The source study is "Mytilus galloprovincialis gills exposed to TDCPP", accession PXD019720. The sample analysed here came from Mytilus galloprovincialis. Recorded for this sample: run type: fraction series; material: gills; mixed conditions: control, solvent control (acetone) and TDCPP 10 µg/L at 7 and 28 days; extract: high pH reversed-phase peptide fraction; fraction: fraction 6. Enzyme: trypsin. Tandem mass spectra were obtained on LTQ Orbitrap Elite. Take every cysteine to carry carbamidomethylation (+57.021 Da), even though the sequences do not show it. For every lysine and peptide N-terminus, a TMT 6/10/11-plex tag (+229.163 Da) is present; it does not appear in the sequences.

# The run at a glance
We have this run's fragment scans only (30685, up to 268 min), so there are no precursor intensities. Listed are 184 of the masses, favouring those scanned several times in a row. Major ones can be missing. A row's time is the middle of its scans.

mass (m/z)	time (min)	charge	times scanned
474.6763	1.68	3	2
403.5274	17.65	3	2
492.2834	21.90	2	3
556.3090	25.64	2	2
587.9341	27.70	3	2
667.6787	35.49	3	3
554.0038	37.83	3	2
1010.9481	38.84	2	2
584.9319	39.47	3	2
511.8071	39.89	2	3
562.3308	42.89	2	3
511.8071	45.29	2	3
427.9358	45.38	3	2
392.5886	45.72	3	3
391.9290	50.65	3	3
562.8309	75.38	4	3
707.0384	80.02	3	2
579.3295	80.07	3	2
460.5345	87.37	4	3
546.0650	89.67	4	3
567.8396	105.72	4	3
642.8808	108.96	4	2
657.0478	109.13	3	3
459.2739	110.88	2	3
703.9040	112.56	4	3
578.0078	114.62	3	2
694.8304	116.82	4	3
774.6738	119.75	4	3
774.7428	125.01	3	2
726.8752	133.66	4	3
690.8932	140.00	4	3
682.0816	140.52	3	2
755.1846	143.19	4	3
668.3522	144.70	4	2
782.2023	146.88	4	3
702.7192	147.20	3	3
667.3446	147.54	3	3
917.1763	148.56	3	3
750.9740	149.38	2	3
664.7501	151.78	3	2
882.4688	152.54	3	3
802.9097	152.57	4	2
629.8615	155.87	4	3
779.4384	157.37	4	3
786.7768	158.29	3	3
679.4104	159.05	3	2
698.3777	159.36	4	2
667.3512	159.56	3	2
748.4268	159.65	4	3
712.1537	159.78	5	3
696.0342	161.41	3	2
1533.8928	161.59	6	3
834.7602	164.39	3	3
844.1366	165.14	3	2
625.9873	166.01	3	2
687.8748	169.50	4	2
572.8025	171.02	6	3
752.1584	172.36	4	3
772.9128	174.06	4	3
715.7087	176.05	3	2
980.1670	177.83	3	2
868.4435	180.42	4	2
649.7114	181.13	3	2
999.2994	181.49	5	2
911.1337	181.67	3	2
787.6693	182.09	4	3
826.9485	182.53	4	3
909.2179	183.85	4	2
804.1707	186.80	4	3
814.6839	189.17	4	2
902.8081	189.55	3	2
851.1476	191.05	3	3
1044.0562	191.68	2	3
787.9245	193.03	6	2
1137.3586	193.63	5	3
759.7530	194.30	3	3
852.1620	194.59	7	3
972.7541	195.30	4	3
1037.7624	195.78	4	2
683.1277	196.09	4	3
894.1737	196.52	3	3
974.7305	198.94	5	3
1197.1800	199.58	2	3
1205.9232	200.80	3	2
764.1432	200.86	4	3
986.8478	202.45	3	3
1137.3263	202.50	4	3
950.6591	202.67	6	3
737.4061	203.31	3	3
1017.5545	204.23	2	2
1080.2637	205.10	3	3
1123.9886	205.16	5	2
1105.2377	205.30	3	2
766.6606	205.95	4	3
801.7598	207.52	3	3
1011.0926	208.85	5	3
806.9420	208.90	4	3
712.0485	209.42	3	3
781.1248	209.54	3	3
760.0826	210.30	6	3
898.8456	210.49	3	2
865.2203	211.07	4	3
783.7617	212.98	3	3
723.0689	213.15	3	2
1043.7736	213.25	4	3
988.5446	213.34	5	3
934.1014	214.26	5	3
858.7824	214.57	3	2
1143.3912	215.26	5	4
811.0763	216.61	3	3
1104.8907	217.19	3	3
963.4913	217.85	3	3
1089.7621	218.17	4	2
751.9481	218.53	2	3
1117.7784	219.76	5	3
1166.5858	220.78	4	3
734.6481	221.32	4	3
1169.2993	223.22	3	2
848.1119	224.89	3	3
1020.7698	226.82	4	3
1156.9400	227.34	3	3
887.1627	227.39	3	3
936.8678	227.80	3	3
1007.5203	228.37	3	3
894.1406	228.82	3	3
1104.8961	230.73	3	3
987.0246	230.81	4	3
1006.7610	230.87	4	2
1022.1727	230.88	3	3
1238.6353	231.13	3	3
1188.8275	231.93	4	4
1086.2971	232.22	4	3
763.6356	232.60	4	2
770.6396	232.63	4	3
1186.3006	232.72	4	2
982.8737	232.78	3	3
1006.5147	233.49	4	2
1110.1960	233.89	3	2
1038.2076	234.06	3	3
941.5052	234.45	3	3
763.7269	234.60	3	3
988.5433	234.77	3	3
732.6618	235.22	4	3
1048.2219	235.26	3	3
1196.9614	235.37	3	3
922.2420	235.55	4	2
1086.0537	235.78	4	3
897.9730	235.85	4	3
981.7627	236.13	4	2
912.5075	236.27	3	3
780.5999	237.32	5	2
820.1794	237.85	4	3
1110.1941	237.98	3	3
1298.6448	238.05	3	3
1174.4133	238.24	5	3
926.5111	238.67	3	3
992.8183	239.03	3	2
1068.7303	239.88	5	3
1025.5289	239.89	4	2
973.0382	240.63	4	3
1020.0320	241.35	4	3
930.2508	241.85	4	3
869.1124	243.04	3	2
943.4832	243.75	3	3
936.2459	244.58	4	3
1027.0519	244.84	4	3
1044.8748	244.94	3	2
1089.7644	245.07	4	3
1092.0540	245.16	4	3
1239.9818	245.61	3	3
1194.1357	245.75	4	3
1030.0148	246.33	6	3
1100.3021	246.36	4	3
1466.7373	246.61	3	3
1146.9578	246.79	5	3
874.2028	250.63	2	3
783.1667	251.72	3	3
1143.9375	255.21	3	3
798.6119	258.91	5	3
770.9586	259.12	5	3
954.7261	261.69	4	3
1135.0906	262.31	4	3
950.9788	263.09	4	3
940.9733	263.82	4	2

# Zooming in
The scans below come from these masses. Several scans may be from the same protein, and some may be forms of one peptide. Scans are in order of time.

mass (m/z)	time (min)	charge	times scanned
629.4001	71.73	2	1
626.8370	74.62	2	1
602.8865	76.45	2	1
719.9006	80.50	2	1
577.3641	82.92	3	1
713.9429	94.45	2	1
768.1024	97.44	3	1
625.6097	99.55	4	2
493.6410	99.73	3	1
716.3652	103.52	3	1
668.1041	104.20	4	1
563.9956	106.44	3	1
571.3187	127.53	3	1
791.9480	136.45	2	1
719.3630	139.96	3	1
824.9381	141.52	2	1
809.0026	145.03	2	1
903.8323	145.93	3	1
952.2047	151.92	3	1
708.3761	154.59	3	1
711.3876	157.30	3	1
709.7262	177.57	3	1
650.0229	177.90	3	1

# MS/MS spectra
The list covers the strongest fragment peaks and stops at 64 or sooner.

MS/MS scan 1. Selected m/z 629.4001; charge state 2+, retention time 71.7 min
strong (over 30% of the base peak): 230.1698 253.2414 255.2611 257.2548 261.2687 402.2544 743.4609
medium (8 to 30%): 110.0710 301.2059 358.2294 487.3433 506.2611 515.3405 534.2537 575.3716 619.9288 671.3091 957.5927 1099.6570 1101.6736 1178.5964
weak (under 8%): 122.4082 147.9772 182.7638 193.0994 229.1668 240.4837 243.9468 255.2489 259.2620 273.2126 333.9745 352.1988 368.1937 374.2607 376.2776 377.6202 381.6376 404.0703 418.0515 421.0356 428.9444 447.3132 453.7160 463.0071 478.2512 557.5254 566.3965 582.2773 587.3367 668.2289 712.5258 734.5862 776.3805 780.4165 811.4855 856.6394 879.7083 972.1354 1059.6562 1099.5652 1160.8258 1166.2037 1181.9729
Candidate peptides:
1. ATIPAQAK (secure)
Source protein: Nuclear pore complex protein Nup214 (MGAL_10B027337, A0A8B6FIV9)
Ion assignments: 230.1698 cleaved tag | 273.2126 a1 | 301.2059 b1 | 368.1937 internal PAQA | 374.2607 a2 | 376.2776 y1 | 402.2544 b2 | 447.3132 y2 | 487.3433 a3 | 515.3405 b3 | 575.3716 y3 | 743.4609 y5 | 811.4855 b6 | 957.5927 y7

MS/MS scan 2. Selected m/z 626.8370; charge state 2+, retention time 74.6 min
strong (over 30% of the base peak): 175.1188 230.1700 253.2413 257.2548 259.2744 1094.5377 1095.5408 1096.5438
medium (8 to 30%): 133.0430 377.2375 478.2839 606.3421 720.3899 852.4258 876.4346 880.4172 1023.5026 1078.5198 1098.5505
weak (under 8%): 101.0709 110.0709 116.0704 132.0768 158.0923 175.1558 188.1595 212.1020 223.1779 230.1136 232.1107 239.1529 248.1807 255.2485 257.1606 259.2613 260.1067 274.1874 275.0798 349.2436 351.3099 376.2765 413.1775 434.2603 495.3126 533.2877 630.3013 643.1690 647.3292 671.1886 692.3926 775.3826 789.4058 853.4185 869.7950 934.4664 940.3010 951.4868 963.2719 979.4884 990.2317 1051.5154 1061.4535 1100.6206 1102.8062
Candidate peptides:
1. FTQNCVVR (secure)
Source protein: Galectin (A0A0C5PIW4)
Ion assignments: 101.0709 imm Q | 133.0430 imm C(cam) | 158.0923 y1-NH3 | 175.1188 y1 | 230.1700 cleaved tag | 257.1606 y2-NH3 | 274.1874 y2 | 349.2436 a1 | 377.2375 b1 | 478.2839 b2 | 533.2877 y4 | 606.3421 b3 | 630.3013 y5-NH3 | 647.3292 y5 | 692.3926 a4 | 720.3899 b4 | 775.3826 y6 | 852.4258 a5 | 876.4346 y7 | 880.4172 b5 | 951.4868 a6 | 979.4884 b6

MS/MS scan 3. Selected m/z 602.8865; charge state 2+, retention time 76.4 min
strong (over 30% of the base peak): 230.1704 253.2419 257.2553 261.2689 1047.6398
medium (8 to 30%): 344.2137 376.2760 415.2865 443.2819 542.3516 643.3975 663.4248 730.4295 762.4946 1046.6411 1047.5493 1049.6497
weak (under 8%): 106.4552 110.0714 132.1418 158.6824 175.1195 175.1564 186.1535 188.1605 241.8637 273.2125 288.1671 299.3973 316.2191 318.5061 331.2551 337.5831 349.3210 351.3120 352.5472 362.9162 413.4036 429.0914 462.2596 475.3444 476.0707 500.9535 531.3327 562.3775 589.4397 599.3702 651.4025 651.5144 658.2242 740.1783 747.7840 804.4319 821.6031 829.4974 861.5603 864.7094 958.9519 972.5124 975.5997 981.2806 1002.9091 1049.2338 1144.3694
Candidate peptides:
1. NVVTSVK (secure)
Source protein: Cathepsin F (MGAL_10B018300, A0A8B6FYR5)
Ion assignments: 230.1704 cleaved tag | 316.2191 a1 | 344.2137 b1 | 376.2760 y1 | 415.2865 a2 | 443.2819 b2 | 475.3444 y2 | 542.3516 b3 | 562.3775 y3 | 643.3975 b4 | 663.4248 y4 | 730.4295 b5 | 762.4946 y5 | 829.4974 b6 | 861.5603 y6

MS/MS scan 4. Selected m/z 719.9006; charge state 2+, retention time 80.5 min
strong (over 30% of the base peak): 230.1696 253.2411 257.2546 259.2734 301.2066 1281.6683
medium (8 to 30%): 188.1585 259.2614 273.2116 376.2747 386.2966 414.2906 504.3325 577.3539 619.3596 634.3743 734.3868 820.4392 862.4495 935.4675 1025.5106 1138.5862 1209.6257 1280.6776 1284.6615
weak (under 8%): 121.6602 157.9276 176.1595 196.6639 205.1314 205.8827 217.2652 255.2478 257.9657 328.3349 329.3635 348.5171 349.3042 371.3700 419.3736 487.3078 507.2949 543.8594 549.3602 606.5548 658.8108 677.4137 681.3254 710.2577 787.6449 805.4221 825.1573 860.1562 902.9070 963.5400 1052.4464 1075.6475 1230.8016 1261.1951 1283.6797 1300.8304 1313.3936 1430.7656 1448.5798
Candidate peptides:
1. AIYGADDQK (secure)
Source protein: Nucleoside diphosphate kinase homolog 5 (MGAL_10B026190, A0A8B6DBB7)
Ion assignments: 230.1696 cleaved tag | 273.2116 a1 | 301.2066 b1 | 376.2747 y1 | 386.2966 a2 | 414.2906 b2 | 487.3078 y2-NH3 | 504.3325 y2 | 549.3602 a3 | 577.3539 b3 | 619.3596 y3 | 634.3743 b4 | 734.3868 y4 | 805.4221 y5 | 820.4392 b6 | 862.4495 y6 | 935.4675 b7 | 1025.5106 y7 | 1138.5862 y8

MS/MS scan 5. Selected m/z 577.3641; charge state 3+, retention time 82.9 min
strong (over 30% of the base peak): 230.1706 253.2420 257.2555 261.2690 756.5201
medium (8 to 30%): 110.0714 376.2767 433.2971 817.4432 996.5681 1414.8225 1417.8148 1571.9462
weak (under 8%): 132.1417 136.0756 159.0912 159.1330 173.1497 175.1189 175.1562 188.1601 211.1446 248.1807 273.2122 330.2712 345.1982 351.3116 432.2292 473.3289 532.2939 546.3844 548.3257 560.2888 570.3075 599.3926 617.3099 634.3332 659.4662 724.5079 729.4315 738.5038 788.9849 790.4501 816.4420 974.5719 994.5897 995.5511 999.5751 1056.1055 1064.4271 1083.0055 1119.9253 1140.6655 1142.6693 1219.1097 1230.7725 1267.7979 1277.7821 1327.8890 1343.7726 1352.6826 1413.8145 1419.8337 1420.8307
Candidate peptides:
1. DSQGKPLIGK (secure)
Source protein: Lysosomal alpha-glucosidase (MGAL_10B081831, A0A8B6C9R4)
Ion assignments: 230.1706 cleaved tag | 345.1982 b1 | 376.2767 y1 | 432.2292 b2 | 433.2971 y2 | 532.2939 a3 | 546.3844 y3 | 560.2888 b3 | 617.3099 b4 | 659.4662 y4 | 756.5201 y5 | 974.5719 b5

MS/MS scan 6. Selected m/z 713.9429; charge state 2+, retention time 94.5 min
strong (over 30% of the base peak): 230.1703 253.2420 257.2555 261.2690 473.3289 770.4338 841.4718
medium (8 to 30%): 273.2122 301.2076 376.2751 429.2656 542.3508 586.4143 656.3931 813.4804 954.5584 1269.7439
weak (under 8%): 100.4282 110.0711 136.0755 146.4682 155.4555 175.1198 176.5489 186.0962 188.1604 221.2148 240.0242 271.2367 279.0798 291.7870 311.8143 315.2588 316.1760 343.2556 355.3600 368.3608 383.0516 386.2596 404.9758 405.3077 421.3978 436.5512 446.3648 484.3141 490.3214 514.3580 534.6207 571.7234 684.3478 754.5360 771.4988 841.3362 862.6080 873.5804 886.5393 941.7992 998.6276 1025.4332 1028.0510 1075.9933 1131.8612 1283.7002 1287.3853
Candidate peptides:
1. AQLNNALPK (secure)
Source protein: Uncharacterized protein (MGAL_10B066205, A0A8B6CTF2)
Ion assignments: 230.1703 cleaved tag | 273.2122 a1 | 301.2076 b1 | 376.2751 y1 | 429.2656 b2 | 473.3289 y2 | 514.3580 a3 | 542.3508 b3 | 586.4143 y3 | 656.3931 b4 | 770.4338 b5 | 771.4988 y5 | 813.4804 a6 | 841.4718 b6 | 954.5584 b7 | 998.6276 y7

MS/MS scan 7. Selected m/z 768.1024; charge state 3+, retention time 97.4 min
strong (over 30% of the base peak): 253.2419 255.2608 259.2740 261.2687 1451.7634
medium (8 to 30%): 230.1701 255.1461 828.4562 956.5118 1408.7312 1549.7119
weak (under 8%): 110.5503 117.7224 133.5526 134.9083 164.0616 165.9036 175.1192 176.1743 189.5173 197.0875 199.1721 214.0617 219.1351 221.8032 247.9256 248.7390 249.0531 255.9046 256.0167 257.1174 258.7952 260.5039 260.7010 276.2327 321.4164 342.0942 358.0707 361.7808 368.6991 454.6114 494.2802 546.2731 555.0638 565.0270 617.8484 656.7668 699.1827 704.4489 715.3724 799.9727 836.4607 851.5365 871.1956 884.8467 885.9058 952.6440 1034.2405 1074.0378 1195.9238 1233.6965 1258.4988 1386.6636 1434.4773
Candidate peptides:
1. TYKPGGGNIQIVNETPR (probable)
Source protein: Microtubule-associated protein (MGAL_10B011296, A0A8B6CJI3)
Ion assignments: 175.1192 y1 | 230.1701 cleaved tag | 255.1461 y2-NH3 | 494.2802 b2 | 715.3724 y6 | 828.4562 y7 | 851.5365 b3 | 956.5118 y8 | 1233.6965 b8 | 1451.7634 y14

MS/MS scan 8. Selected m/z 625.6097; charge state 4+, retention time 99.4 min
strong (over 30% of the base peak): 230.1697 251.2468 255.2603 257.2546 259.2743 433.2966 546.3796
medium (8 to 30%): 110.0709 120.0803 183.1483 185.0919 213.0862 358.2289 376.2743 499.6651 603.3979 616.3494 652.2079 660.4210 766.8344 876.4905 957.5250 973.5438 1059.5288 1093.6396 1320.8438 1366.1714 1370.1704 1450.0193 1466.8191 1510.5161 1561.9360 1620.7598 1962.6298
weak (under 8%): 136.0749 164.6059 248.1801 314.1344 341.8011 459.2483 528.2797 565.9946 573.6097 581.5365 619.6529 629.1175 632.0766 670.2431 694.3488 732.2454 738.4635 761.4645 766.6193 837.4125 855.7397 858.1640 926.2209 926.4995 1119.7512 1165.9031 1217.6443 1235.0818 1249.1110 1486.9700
Candidate peptides:
1. YTHKNDVPIPDTNIGK (secure)
Source protein: Heat shock 70kDa protein 4 (MGAL_10B001456, A0A8B6HQH7)
Ion assignments: 110.0709 imm H | 136.0749 imm Y | 230.1697 cleaved tag | 314.1344 internal PDT | 376.2743 y1 | 433.2966 y2 | 546.3796 y3 | 660.4210 y4 | 761.4645 y5 | 876.4905 y6 | 973.5438 y7 | 1217.6443 b6

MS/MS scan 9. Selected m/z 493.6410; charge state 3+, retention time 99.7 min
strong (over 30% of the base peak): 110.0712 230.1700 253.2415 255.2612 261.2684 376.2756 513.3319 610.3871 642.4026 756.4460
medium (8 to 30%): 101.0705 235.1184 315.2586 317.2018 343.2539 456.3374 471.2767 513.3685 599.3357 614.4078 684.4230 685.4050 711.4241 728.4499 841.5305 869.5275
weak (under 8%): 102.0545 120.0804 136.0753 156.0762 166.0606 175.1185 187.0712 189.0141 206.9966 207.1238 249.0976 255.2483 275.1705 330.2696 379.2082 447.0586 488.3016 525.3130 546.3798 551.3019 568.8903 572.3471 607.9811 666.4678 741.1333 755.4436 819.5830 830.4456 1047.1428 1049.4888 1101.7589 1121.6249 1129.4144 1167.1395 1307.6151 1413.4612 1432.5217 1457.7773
Candidate peptides:
1. IIGENLPHK (secure)
Source protein: ADP-ribosyl cyclase/cyclic ADP-ribose hydrolase (MGAL_10B056308, A0A8B6FBX6)
Ion assignments: 102.0545 imm E | 110.0712 imm H | 187.0712 internal GE | 207.1238 internal PH-CO | 230.1700 cleaved tag | 235.1184 internal PH | 315.2586 a1 | 343.2539 b1 | 376.2756 y1 | 456.3374 b2 | 513.3319 y2 | 610.3871 y3 | 614.4078 a4 | 642.4026 b4 | 728.4499 a5 | 756.4460 b5 | 841.5305 a6 | 869.5275 b6

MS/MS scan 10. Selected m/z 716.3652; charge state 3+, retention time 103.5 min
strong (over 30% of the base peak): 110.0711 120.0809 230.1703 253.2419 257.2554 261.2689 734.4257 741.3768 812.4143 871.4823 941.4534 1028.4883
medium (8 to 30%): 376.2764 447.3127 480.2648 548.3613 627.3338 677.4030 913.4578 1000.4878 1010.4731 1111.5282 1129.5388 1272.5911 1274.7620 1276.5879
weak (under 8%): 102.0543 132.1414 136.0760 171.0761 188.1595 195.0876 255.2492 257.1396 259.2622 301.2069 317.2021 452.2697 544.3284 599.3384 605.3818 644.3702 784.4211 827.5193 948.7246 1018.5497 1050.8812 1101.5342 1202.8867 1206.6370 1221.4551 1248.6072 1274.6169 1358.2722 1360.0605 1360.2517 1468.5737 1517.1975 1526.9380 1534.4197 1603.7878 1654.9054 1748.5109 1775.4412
Candidate peptides:
1. SYFNAESTFHGETAK (secure)
Source protein: Amphiphysin (MGAL_10B030409, A0A8B6E4C0)
Ion assignments: 102.0543 imm E | 110.0711 imm H | 120.0809 imm F | 136.0760 imm Y | 195.0876 internal HG | 230.1703 cleaved tag | 317.2021 b1 | 376.2764 y1 | 447.3127 y2 | 452.2697 a2 | 480.2648 b2 | 548.3613 y3 | 599.3384 a3 | 627.3338 b3 | 677.4030 y4 | 734.4257 y5 | 741.3768 b4 | 784.4211 a5 | 812.4143 b5 | 871.4823 y6 | 913.4578 a6 | 941.4534 b6 | 1000.4878 a7 | 1010.4731 b7-H2O | 1018.5497 y7 | 1028.4883 b7 | 1101.5342 a8 | 1111.5282 b8-H2O | 1129.5388 b8 | 1206.6370 y9

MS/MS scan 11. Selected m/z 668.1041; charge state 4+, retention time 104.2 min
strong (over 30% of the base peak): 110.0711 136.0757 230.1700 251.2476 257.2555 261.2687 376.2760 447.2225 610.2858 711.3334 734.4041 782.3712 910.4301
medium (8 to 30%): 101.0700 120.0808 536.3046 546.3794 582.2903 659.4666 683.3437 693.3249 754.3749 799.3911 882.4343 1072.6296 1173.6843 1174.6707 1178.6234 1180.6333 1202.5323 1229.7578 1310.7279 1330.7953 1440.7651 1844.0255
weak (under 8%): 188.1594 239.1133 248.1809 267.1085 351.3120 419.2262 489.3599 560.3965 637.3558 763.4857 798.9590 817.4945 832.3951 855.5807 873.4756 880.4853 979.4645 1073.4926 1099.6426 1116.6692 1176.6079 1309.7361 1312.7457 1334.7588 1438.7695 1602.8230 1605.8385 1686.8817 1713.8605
Candidate peptides:
1. GCYTAQYEHTILLRPTCK (secure)
Source protein: Methionyl aminopeptidase (MGAL_10B056620, A0A8B6CUP1)
Ion assignments: 101.0700 imm Q | 110.0711 imm H | 136.0757 imm Y | 230.1700 cleaved tag | 239.1133 internal HT | 267.1085 internal EH | 376.2760 y1 | 419.2262 a2 | 447.2225 b2 | 536.3046 y2 | 582.2903 a3 | 610.2858 b3 | 637.3558 y3 | 693.3249 b4-H2O | 711.3334 b4 | 734.4041 y4 | 754.3749 a5 | 782.3712 b5 | 798.9590 y11^2 | 873.4756 y5-NH3 | 880.4853 y12^2 | 882.4343 a6 | 910.4301 b6 | 1073.4926 b7 | 1099.6426 y7-NH3 | 1116.6692 y7 | 1202.5323 b8 | 1229.7578 y8 | 1330.7953 y9

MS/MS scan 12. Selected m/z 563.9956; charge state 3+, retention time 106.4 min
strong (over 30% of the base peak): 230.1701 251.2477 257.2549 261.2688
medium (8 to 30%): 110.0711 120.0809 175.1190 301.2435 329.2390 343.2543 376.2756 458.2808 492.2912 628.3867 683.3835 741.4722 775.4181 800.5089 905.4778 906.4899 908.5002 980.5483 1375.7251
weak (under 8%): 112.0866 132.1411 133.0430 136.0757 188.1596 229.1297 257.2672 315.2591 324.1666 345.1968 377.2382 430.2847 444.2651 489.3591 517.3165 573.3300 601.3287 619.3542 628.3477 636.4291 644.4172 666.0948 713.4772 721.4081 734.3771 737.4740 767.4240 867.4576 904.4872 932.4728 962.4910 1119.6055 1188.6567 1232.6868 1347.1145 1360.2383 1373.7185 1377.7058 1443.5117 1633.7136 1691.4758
Candidate peptides:
1. DLLGLCEQKR (probable)
Source protein: Exportin-1 (MGAL_10B000460, A0A8B6D588)
Ion assignments: 112.0866 imm R-NH3 | 133.0430 imm C(cam) | 175.1190 y1 | 230.1701 cleaved tag | 345.1968 b1 | 430.2847 a2 | 458.2808 b2 | 628.3867 b4 | 713.4772 a5 | 741.4722 b5 | 932.4728 y5-NH3 | 1119.6055 y7 | 1232.6868 y8

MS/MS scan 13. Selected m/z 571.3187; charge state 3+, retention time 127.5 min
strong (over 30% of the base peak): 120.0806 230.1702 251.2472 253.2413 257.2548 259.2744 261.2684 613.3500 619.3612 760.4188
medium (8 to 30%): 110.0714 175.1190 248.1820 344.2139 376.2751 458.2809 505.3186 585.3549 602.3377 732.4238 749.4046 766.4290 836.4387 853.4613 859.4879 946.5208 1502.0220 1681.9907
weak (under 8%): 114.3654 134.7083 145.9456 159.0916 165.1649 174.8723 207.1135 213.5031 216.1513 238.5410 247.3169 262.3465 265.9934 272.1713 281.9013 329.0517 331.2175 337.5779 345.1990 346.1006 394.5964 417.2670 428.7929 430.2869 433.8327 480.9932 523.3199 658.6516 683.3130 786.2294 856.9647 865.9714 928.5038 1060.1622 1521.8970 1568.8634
Candidate peptides:
1. NTPAFVSFNEK (secure)
Source protein: Heat shock 70kDa protein 4 (MGAL_10B001456, A0A8B6HQH7)
Ion assignments: 120.0806 imm F | 230.1702 cleaved tag | 344.2139 b1 | 376.2751 y1 | 417.2670 a2 | 505.3186 y2 | 585.3549 a4 | 602.3377 y3-NH3 | 613.3500 b4 | 619.3612 y3 | 732.4238 a5 | 749.4046 y4-NH3 | 760.4188 b5 | 766.4290 y4 | 836.4387 y5-NH3 | 853.4613 y5 | 859.4879 b6 | 928.5038 b7-H2O | 946.5208 b7

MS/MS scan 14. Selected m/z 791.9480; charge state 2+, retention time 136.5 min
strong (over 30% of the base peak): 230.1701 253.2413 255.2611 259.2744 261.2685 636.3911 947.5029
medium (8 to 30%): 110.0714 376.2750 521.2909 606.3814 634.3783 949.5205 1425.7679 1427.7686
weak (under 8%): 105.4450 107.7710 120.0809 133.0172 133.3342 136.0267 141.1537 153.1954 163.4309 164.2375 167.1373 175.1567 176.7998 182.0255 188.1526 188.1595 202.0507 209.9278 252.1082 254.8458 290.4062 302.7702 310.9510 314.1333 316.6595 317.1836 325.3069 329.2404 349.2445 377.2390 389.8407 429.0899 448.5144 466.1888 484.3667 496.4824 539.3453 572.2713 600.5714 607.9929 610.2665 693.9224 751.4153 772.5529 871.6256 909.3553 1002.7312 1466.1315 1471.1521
Candidate peptides:
1. FSGLPTDPYK (secure)
Source protein: ADP-ribosyl cyclase/cyclic ADP-ribose hydrolase (MGAL_10B056308, A0A8B6FBX6)
Ion assignments: 120.0809 imm F | 230.1701 cleaved tag | 314.1333 internal PTD | 349.2445 a1 | 376.2750 y1 | 377.2390 b1 | 521.2909 b3 | 539.3453 y2 | 606.3814 a4 | 634.3783 b4 | 636.3911 y3 | 751.4153 y4 | 947.5029 b7 | 949.5205 y6

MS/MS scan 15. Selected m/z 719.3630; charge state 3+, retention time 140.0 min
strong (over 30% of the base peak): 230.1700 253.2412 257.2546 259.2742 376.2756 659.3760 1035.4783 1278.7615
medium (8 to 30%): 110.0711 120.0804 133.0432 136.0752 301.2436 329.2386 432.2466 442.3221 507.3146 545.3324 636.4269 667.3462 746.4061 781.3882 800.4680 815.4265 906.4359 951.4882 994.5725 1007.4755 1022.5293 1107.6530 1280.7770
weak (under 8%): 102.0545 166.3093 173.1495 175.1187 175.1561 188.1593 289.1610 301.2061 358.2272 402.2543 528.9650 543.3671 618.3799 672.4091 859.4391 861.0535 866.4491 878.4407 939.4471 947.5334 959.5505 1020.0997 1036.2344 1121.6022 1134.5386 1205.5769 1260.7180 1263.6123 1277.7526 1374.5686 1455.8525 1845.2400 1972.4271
Candidate peptides:
1. AMLNSCEVAGLNCMK (secure)
Source protein: Heat shock 70kDa protein 4 (MGAL_10B001456, A0A8B6HQH7)
Ion assignments: 102.0545 imm E | 133.0432 imm C(cam) | 230.1700 cleaved tag | 301.2061 b1 | 376.2756 y1 | 432.2466 b2 | 507.3146 y2 | 545.3324 b3 | 659.3760 b4 | 667.3462 y3 | 746.4061 b5 | 781.3882 y4 | 878.4407 a6 | 906.4359 b6 | 951.4882 y6 | 1022.5293 y7 | 1035.4783 b7 | 1121.6022 y8 | 1134.5386 b8 | 1205.5769 b9

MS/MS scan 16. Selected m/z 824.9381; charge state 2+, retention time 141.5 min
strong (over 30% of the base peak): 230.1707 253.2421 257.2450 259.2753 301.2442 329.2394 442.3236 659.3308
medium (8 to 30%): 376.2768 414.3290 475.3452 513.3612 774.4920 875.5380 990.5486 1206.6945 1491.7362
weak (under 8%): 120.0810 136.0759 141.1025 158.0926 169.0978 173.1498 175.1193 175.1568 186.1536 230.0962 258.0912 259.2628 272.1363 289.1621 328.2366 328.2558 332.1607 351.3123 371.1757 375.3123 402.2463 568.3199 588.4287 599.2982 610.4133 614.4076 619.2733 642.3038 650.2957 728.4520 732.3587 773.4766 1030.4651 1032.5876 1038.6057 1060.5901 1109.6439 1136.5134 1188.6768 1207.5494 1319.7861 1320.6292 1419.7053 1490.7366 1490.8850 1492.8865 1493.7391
Candidate peptides:
1. VLATNFDPCLGGR (secure)
Source protein: Heat shock 70kDa protein 4 (MGAL_10B001456, A0A8B6HQH7)
Ion assignments: 120.0810 imm F | 158.0926 y1-NH3 | 175.1193 y1 | 230.0962 internal PC-CO | 230.1707 cleaved tag | 258.0912 internal PC | 272.1363 y3-NH3 | 289.1621 y3 | 301.2442 a1 | 329.2394 b1 | 371.1757 internal PCL | 402.2463 y4 | 414.3290 a2 | 442.3236 b2 | 513.3612 b3 | 614.4076 b4 | 642.3038 y6-NH3 | 659.3308 y6 | 728.4520 b5 | 990.5486 b7 | 1136.5134 y10 | 1207.5494 y11 | 1320.6292 y12

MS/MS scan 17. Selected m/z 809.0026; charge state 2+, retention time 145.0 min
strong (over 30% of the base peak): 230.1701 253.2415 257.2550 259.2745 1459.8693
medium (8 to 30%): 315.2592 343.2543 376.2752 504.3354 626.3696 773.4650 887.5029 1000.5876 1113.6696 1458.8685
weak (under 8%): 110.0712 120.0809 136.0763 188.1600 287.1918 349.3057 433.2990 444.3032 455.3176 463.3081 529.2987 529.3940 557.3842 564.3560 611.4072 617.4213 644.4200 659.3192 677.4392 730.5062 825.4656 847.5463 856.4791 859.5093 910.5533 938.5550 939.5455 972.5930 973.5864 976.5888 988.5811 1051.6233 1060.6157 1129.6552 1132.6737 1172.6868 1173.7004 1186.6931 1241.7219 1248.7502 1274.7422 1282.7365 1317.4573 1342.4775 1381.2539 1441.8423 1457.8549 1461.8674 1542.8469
Candidate peptides:
1. ITLSENLIQK (secure)
Source protein: MACPF domain-containing protein (MGAL_10B013699, A0A8B6FYU4)
Ion assignments: 230.1701 cleaved tag | 315.2592 a1 | 343.2543 b1 | 376.2752 y1 | 444.3032 b2 | 504.3354 y2 | 529.3940 a3 | 557.3842 b3 | 617.4213 y3 | 644.4200 b4 | 730.5062 y4 | 773.4650 b5 | 859.5093 a6 | 887.5029 b6 | 972.5930 a7 | 973.5864 y6 | 1000.5876 b7 | 1060.6157 y7 | 1113.6696 b8 | 1173.7004 y8 | 1241.7219 b9 | 1274.7422 y9

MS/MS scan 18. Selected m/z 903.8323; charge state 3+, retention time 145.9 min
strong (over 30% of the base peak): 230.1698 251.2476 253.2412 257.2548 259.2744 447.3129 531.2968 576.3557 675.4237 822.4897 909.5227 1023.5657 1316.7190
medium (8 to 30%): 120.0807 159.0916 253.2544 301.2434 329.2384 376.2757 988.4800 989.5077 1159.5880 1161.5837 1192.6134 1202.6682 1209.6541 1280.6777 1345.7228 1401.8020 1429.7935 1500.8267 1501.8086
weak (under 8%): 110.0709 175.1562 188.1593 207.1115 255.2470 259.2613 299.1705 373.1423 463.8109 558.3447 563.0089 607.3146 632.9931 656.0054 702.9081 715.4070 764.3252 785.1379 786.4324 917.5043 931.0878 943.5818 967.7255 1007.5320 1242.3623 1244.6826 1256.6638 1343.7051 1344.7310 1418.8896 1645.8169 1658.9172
Candidate peptides:
1. VSDKGQENLAWNSFVEAK (secure)
Source protein: adenylate kinase (MGAL_10B065799, A0A8B6BEU5)
Ion assignments: 120.0807 imm F | 159.0916 imm W | 230.1698 cleaved tag | 299.1705 internal NLA | 301.2434 a1 | 329.2384 b1 | 376.2757 y1 | 447.3129 y2 | 531.2968 b3 | 558.3447 y3-H2O | 576.3557 y3 | 675.4237 y4 | 715.4070 b9^2 | 822.4897 y5 | 909.5227 y6 | 1023.5657 y7 | 1192.6134 y8-NH3 | 1202.6682 b7 | 1209.6541 y8 | 1280.6777 y9 | 1316.7190 b8 | 1401.8020 a9 | 1429.7935 b9 | 1500.8267 b10

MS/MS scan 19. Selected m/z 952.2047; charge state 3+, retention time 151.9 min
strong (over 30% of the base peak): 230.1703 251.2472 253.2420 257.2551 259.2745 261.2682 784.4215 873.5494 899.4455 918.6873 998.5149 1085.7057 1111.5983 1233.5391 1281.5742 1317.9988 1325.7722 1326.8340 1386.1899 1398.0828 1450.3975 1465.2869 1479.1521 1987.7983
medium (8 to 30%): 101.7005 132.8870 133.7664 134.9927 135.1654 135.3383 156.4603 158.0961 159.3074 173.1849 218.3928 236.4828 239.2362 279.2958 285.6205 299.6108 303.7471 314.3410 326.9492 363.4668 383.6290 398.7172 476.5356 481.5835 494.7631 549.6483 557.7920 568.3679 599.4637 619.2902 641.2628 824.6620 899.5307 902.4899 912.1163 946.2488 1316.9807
Candidate peptides:
1. KTGQLVSLSEQNLVDCTFK (probable)
Source protein: Cathepsin L (MGAL_10B014472, A0A8B6EK66)
Ion assignments: 230.1703 cleaved tag | 784.4215 y4 | 873.5494 b4 | 899.4455 y5 | 998.5149 y6 | 1085.7057 b6 | 1111.5983 y7

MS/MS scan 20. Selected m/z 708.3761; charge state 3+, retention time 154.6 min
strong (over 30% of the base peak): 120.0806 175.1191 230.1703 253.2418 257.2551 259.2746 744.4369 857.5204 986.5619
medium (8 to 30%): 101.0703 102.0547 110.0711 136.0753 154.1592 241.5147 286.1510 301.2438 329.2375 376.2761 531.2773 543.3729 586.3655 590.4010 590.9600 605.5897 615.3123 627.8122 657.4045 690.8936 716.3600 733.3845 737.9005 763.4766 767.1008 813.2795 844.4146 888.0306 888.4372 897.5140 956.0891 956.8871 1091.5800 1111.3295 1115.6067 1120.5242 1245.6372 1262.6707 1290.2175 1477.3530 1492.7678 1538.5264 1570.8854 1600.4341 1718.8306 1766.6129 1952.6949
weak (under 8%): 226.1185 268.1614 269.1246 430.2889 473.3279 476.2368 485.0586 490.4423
Candidate peptides:
1. MDRTQFEELSAGLLQR (secure)
Source protein: Heat shock 70kDa protein 4 (MGAL_10B001456, A0A8B6HQH7)
Ion assignments: 101.0703 imm Q | 102.0547 imm E | 120.0806 imm F | 175.1191 y1 | 230.1703 cleaved tag | 286.1510 y2-NH3 | 476.2368 b2 | 586.3655 y5 | 615.3123 b3-NH3 | 657.4045 y6 | 716.3600 b4-NH3 | 733.3845 b4 | 744.4369 y7 | 844.4146 b5-NH3 | 857.5204 y8 | 986.5619 y9 | 1115.6067 y10 | 1120.5242 b7-NH3 | 1245.6372 y11-NH3 | 1262.6707 y11

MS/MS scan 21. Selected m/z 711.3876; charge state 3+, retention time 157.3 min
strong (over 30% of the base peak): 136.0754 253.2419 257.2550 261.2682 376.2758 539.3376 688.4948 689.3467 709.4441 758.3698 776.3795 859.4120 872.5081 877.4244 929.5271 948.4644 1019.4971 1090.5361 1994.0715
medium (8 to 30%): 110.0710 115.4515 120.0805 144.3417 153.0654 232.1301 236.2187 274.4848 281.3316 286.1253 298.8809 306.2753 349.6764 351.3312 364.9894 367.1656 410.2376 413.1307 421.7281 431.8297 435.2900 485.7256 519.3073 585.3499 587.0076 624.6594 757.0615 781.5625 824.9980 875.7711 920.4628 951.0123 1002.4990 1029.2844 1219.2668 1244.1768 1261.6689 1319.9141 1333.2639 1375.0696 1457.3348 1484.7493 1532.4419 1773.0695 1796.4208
Candidate peptides:
1. VMNDSTAAALGYGIYK (secure)
Source protein: Heat shock 70kDa protein 4 (MGAL_10B001456, A0A8B6HQH7)
Ion assignments: 136.0754 imm Y | 376.2758 y1 | 539.3376 y2 | 689.3467 b4 | 709.4441 y4 | 758.3698 b5-H2O | 776.3795 b5 | 859.4120 b6-H2O | 872.5081 y5 | 877.4244 b6 | 920.4628 a7 | 929.5271 y6 | 948.4644 b7 | 1019.4971 b8 | 1090.5361 b9

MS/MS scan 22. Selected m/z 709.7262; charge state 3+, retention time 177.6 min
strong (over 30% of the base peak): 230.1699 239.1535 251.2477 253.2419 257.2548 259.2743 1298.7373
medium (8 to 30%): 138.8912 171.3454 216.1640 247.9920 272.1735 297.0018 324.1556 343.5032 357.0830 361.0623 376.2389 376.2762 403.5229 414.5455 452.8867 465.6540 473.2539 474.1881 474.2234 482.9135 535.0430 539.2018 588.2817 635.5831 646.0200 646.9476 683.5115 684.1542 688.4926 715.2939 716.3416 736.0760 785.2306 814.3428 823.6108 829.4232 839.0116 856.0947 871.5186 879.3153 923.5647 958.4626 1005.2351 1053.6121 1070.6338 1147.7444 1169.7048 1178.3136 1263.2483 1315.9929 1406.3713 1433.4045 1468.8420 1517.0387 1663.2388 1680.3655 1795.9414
Candidate peptides:
1. QN(deam)DAGLEVFFFKPR (probable)
Source protein: Uncharacterized protein (MGAL_10B011262, A0A8B6BQZ3)
Ion assignments: 230.1699 cleaved tag | 272.1735 y2 | 473.2539 b2 | 588.2817 b3 | 716.3416 b5 | 829.4232 b6 | 923.5647 y5 | 958.4626 b7 | 1053.6121 y6-NH3 | 1070.6338 y6 | 1169.7048 y7 | 1298.7373 y8 | 1468.8420 y10

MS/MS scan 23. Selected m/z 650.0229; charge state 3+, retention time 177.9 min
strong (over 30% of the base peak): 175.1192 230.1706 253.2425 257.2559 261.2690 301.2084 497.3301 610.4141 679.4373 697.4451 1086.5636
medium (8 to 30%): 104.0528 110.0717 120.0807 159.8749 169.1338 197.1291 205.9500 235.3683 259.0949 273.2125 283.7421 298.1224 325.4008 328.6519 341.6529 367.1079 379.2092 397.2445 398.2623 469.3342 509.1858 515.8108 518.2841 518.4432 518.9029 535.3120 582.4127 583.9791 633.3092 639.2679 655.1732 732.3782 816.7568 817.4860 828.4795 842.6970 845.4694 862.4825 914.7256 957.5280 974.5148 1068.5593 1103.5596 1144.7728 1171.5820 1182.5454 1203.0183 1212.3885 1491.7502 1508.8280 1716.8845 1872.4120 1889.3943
Candidate peptides:
1. APVLSMEELVDGFRR (secure)
Source protein: MACPF domain-containing protein (MGAL_10B013699, A0A8B6FYU4)
Ion assignments: 104.0528 imm M | 120.0807 imm F | 169.1338 internal PV-CO | 175.1192 y1 | 197.1291 internal PV | 230.1706 cleaved tag | 259.0949 internal EE | 273.2125 a1 | 301.2084 b1 | 397.2445 internal PVLS | 398.2623 b2 | 469.3342 a3 | 497.3301 b3 | 518.2841 y4-NH3 | 535.3120 y4 | 610.4141 b4 | 633.3092 y5-NH3 | 679.4373 b5-H2O | 697.4451 b5 | 732.3782 y6-NH3 | 828.4795 b6 | 845.4694 y7-NH3 | 862.4825 y7 | 957.5280 b7 | 974.5148 y8-NH3 | 1068.5593 b8-H2O | 1086.5636 b8 | 1103.5596 y9-NH3

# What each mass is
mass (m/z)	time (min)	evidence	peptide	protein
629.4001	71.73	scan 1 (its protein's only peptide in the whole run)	ATIPAQAK	Nuclear pore complex protein Nup214 (A0A8B6FIV9) (rests on one peptide)
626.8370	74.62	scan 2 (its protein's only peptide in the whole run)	FTQNCVVR	Galectin (A0A0C5PIW4) (rests on one peptide)
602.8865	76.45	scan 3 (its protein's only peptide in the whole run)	NVVTSVK	Cathepsin F (A0A8B6FYR5) (rests on one peptide)
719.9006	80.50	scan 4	AIYGADDQK	Nucleoside diphosphate kinase homolog 5 (A0A8B6DBB7)
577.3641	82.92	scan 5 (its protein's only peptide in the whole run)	DSQGKPLIGK	Lysosomal alpha-glucosidase (A0A8B6C9R4) (rests on one peptide)
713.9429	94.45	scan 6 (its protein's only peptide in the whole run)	AQLNNALPK	Uncharacterized protein (A0A8B6CTF2) (rests on one peptide)
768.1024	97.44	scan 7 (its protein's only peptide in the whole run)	TYKPGGGNIQIVNETPR	Microtubule-associated protein (A0A8B6CJI3) (rests on one peptide)
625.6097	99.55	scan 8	YTHKNDVPIPDTNIGK	Heat shock 70kDa protein 4 (A0A8B6HQH7)
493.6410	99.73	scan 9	IIGENLPHK	ADP-ribosyl cyclase/cyclic ADP-ribose hydrolase (A0A8B6FBX6)
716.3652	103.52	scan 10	SYFNAESTFHGETAK	Amphiphysin (A0A8B6E4C0)
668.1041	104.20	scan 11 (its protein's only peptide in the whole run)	GCYTAQYEHTILLRPTCK	Methionyl aminopeptidase (A0A8B6CUP1) (rests on one peptide)
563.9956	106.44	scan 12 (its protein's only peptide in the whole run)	DLLGLCEQKR	Exportin-1 (A0A8B6D588) (rests on one peptide)
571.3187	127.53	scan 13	NTPAFVSFNEK	Heat shock 70kDa protein 4 (A0A8B6HQH7)
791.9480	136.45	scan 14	FSGLPTDPYK	ADP-ribosyl cyclase/cyclic ADP-ribose hydrolase (A0A8B6FBX6)
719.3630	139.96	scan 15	AMLNSCEVAGLNCMK	Heat shock 70kDa protein 4 (A0A8B6HQH7)
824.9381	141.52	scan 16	VLATNFDPCLGGR	Heat shock 70kDa protein 4 (A0A8B6HQH7)
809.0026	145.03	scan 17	ITLSENLIQK	MACPF domain-containing protein (A0A8B6FYU4)
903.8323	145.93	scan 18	VSDKGQENLAWNSFVEAK	adenylate kinase (A0A8B6BEU5)
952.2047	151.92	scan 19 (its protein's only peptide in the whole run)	KTGQLVSLSEQNLVDCTFK	Cathepsin L (A0A8B6EK66) (rests on one peptide)
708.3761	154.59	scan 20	MDRTQFEELSAGLLQR	Heat shock 70kDa protein 4 (A0A8B6HQH7)
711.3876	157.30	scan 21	VMNDSTAAALGYGIYK	Heat shock 70kDa protein 4 (A0A8B6HQH7)
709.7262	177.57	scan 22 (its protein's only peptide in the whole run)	QN(deam)DAGLEVFFFKPR	Uncharacterized protein (A0A8B6BQZ3) (rests on one peptide)
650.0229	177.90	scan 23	APVLSMEELVDGFRR	MACPF domain-containing protein (A0A8B6FYU4)

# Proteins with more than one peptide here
- Scans 8, 13, 15, 16, 20 and 21: 6 peptides of Heat shock 70kDa protein 4 (MGAL_10B001456, A0A8B6HQH7). These scans cover residues 33-43, 156-186, 223-235, 302-317 and 446-461 of its 652 residues.
- Scans 9 and 14: 2 peptides of ADP-ribosyl cyclase/cyclic ADP-ribose hydrolase (MGAL_10B056308, A0A8B6FBX6). These scans cover residues 19-28 and 457-465 of its 807 residues.
- Scans 17 and 23: 2 peptides of MACPF domain-containing protein (MGAL_10B013699, A0A8B6FYU4). These scans cover residues 26-40 and 890-899 of its 1112 residues.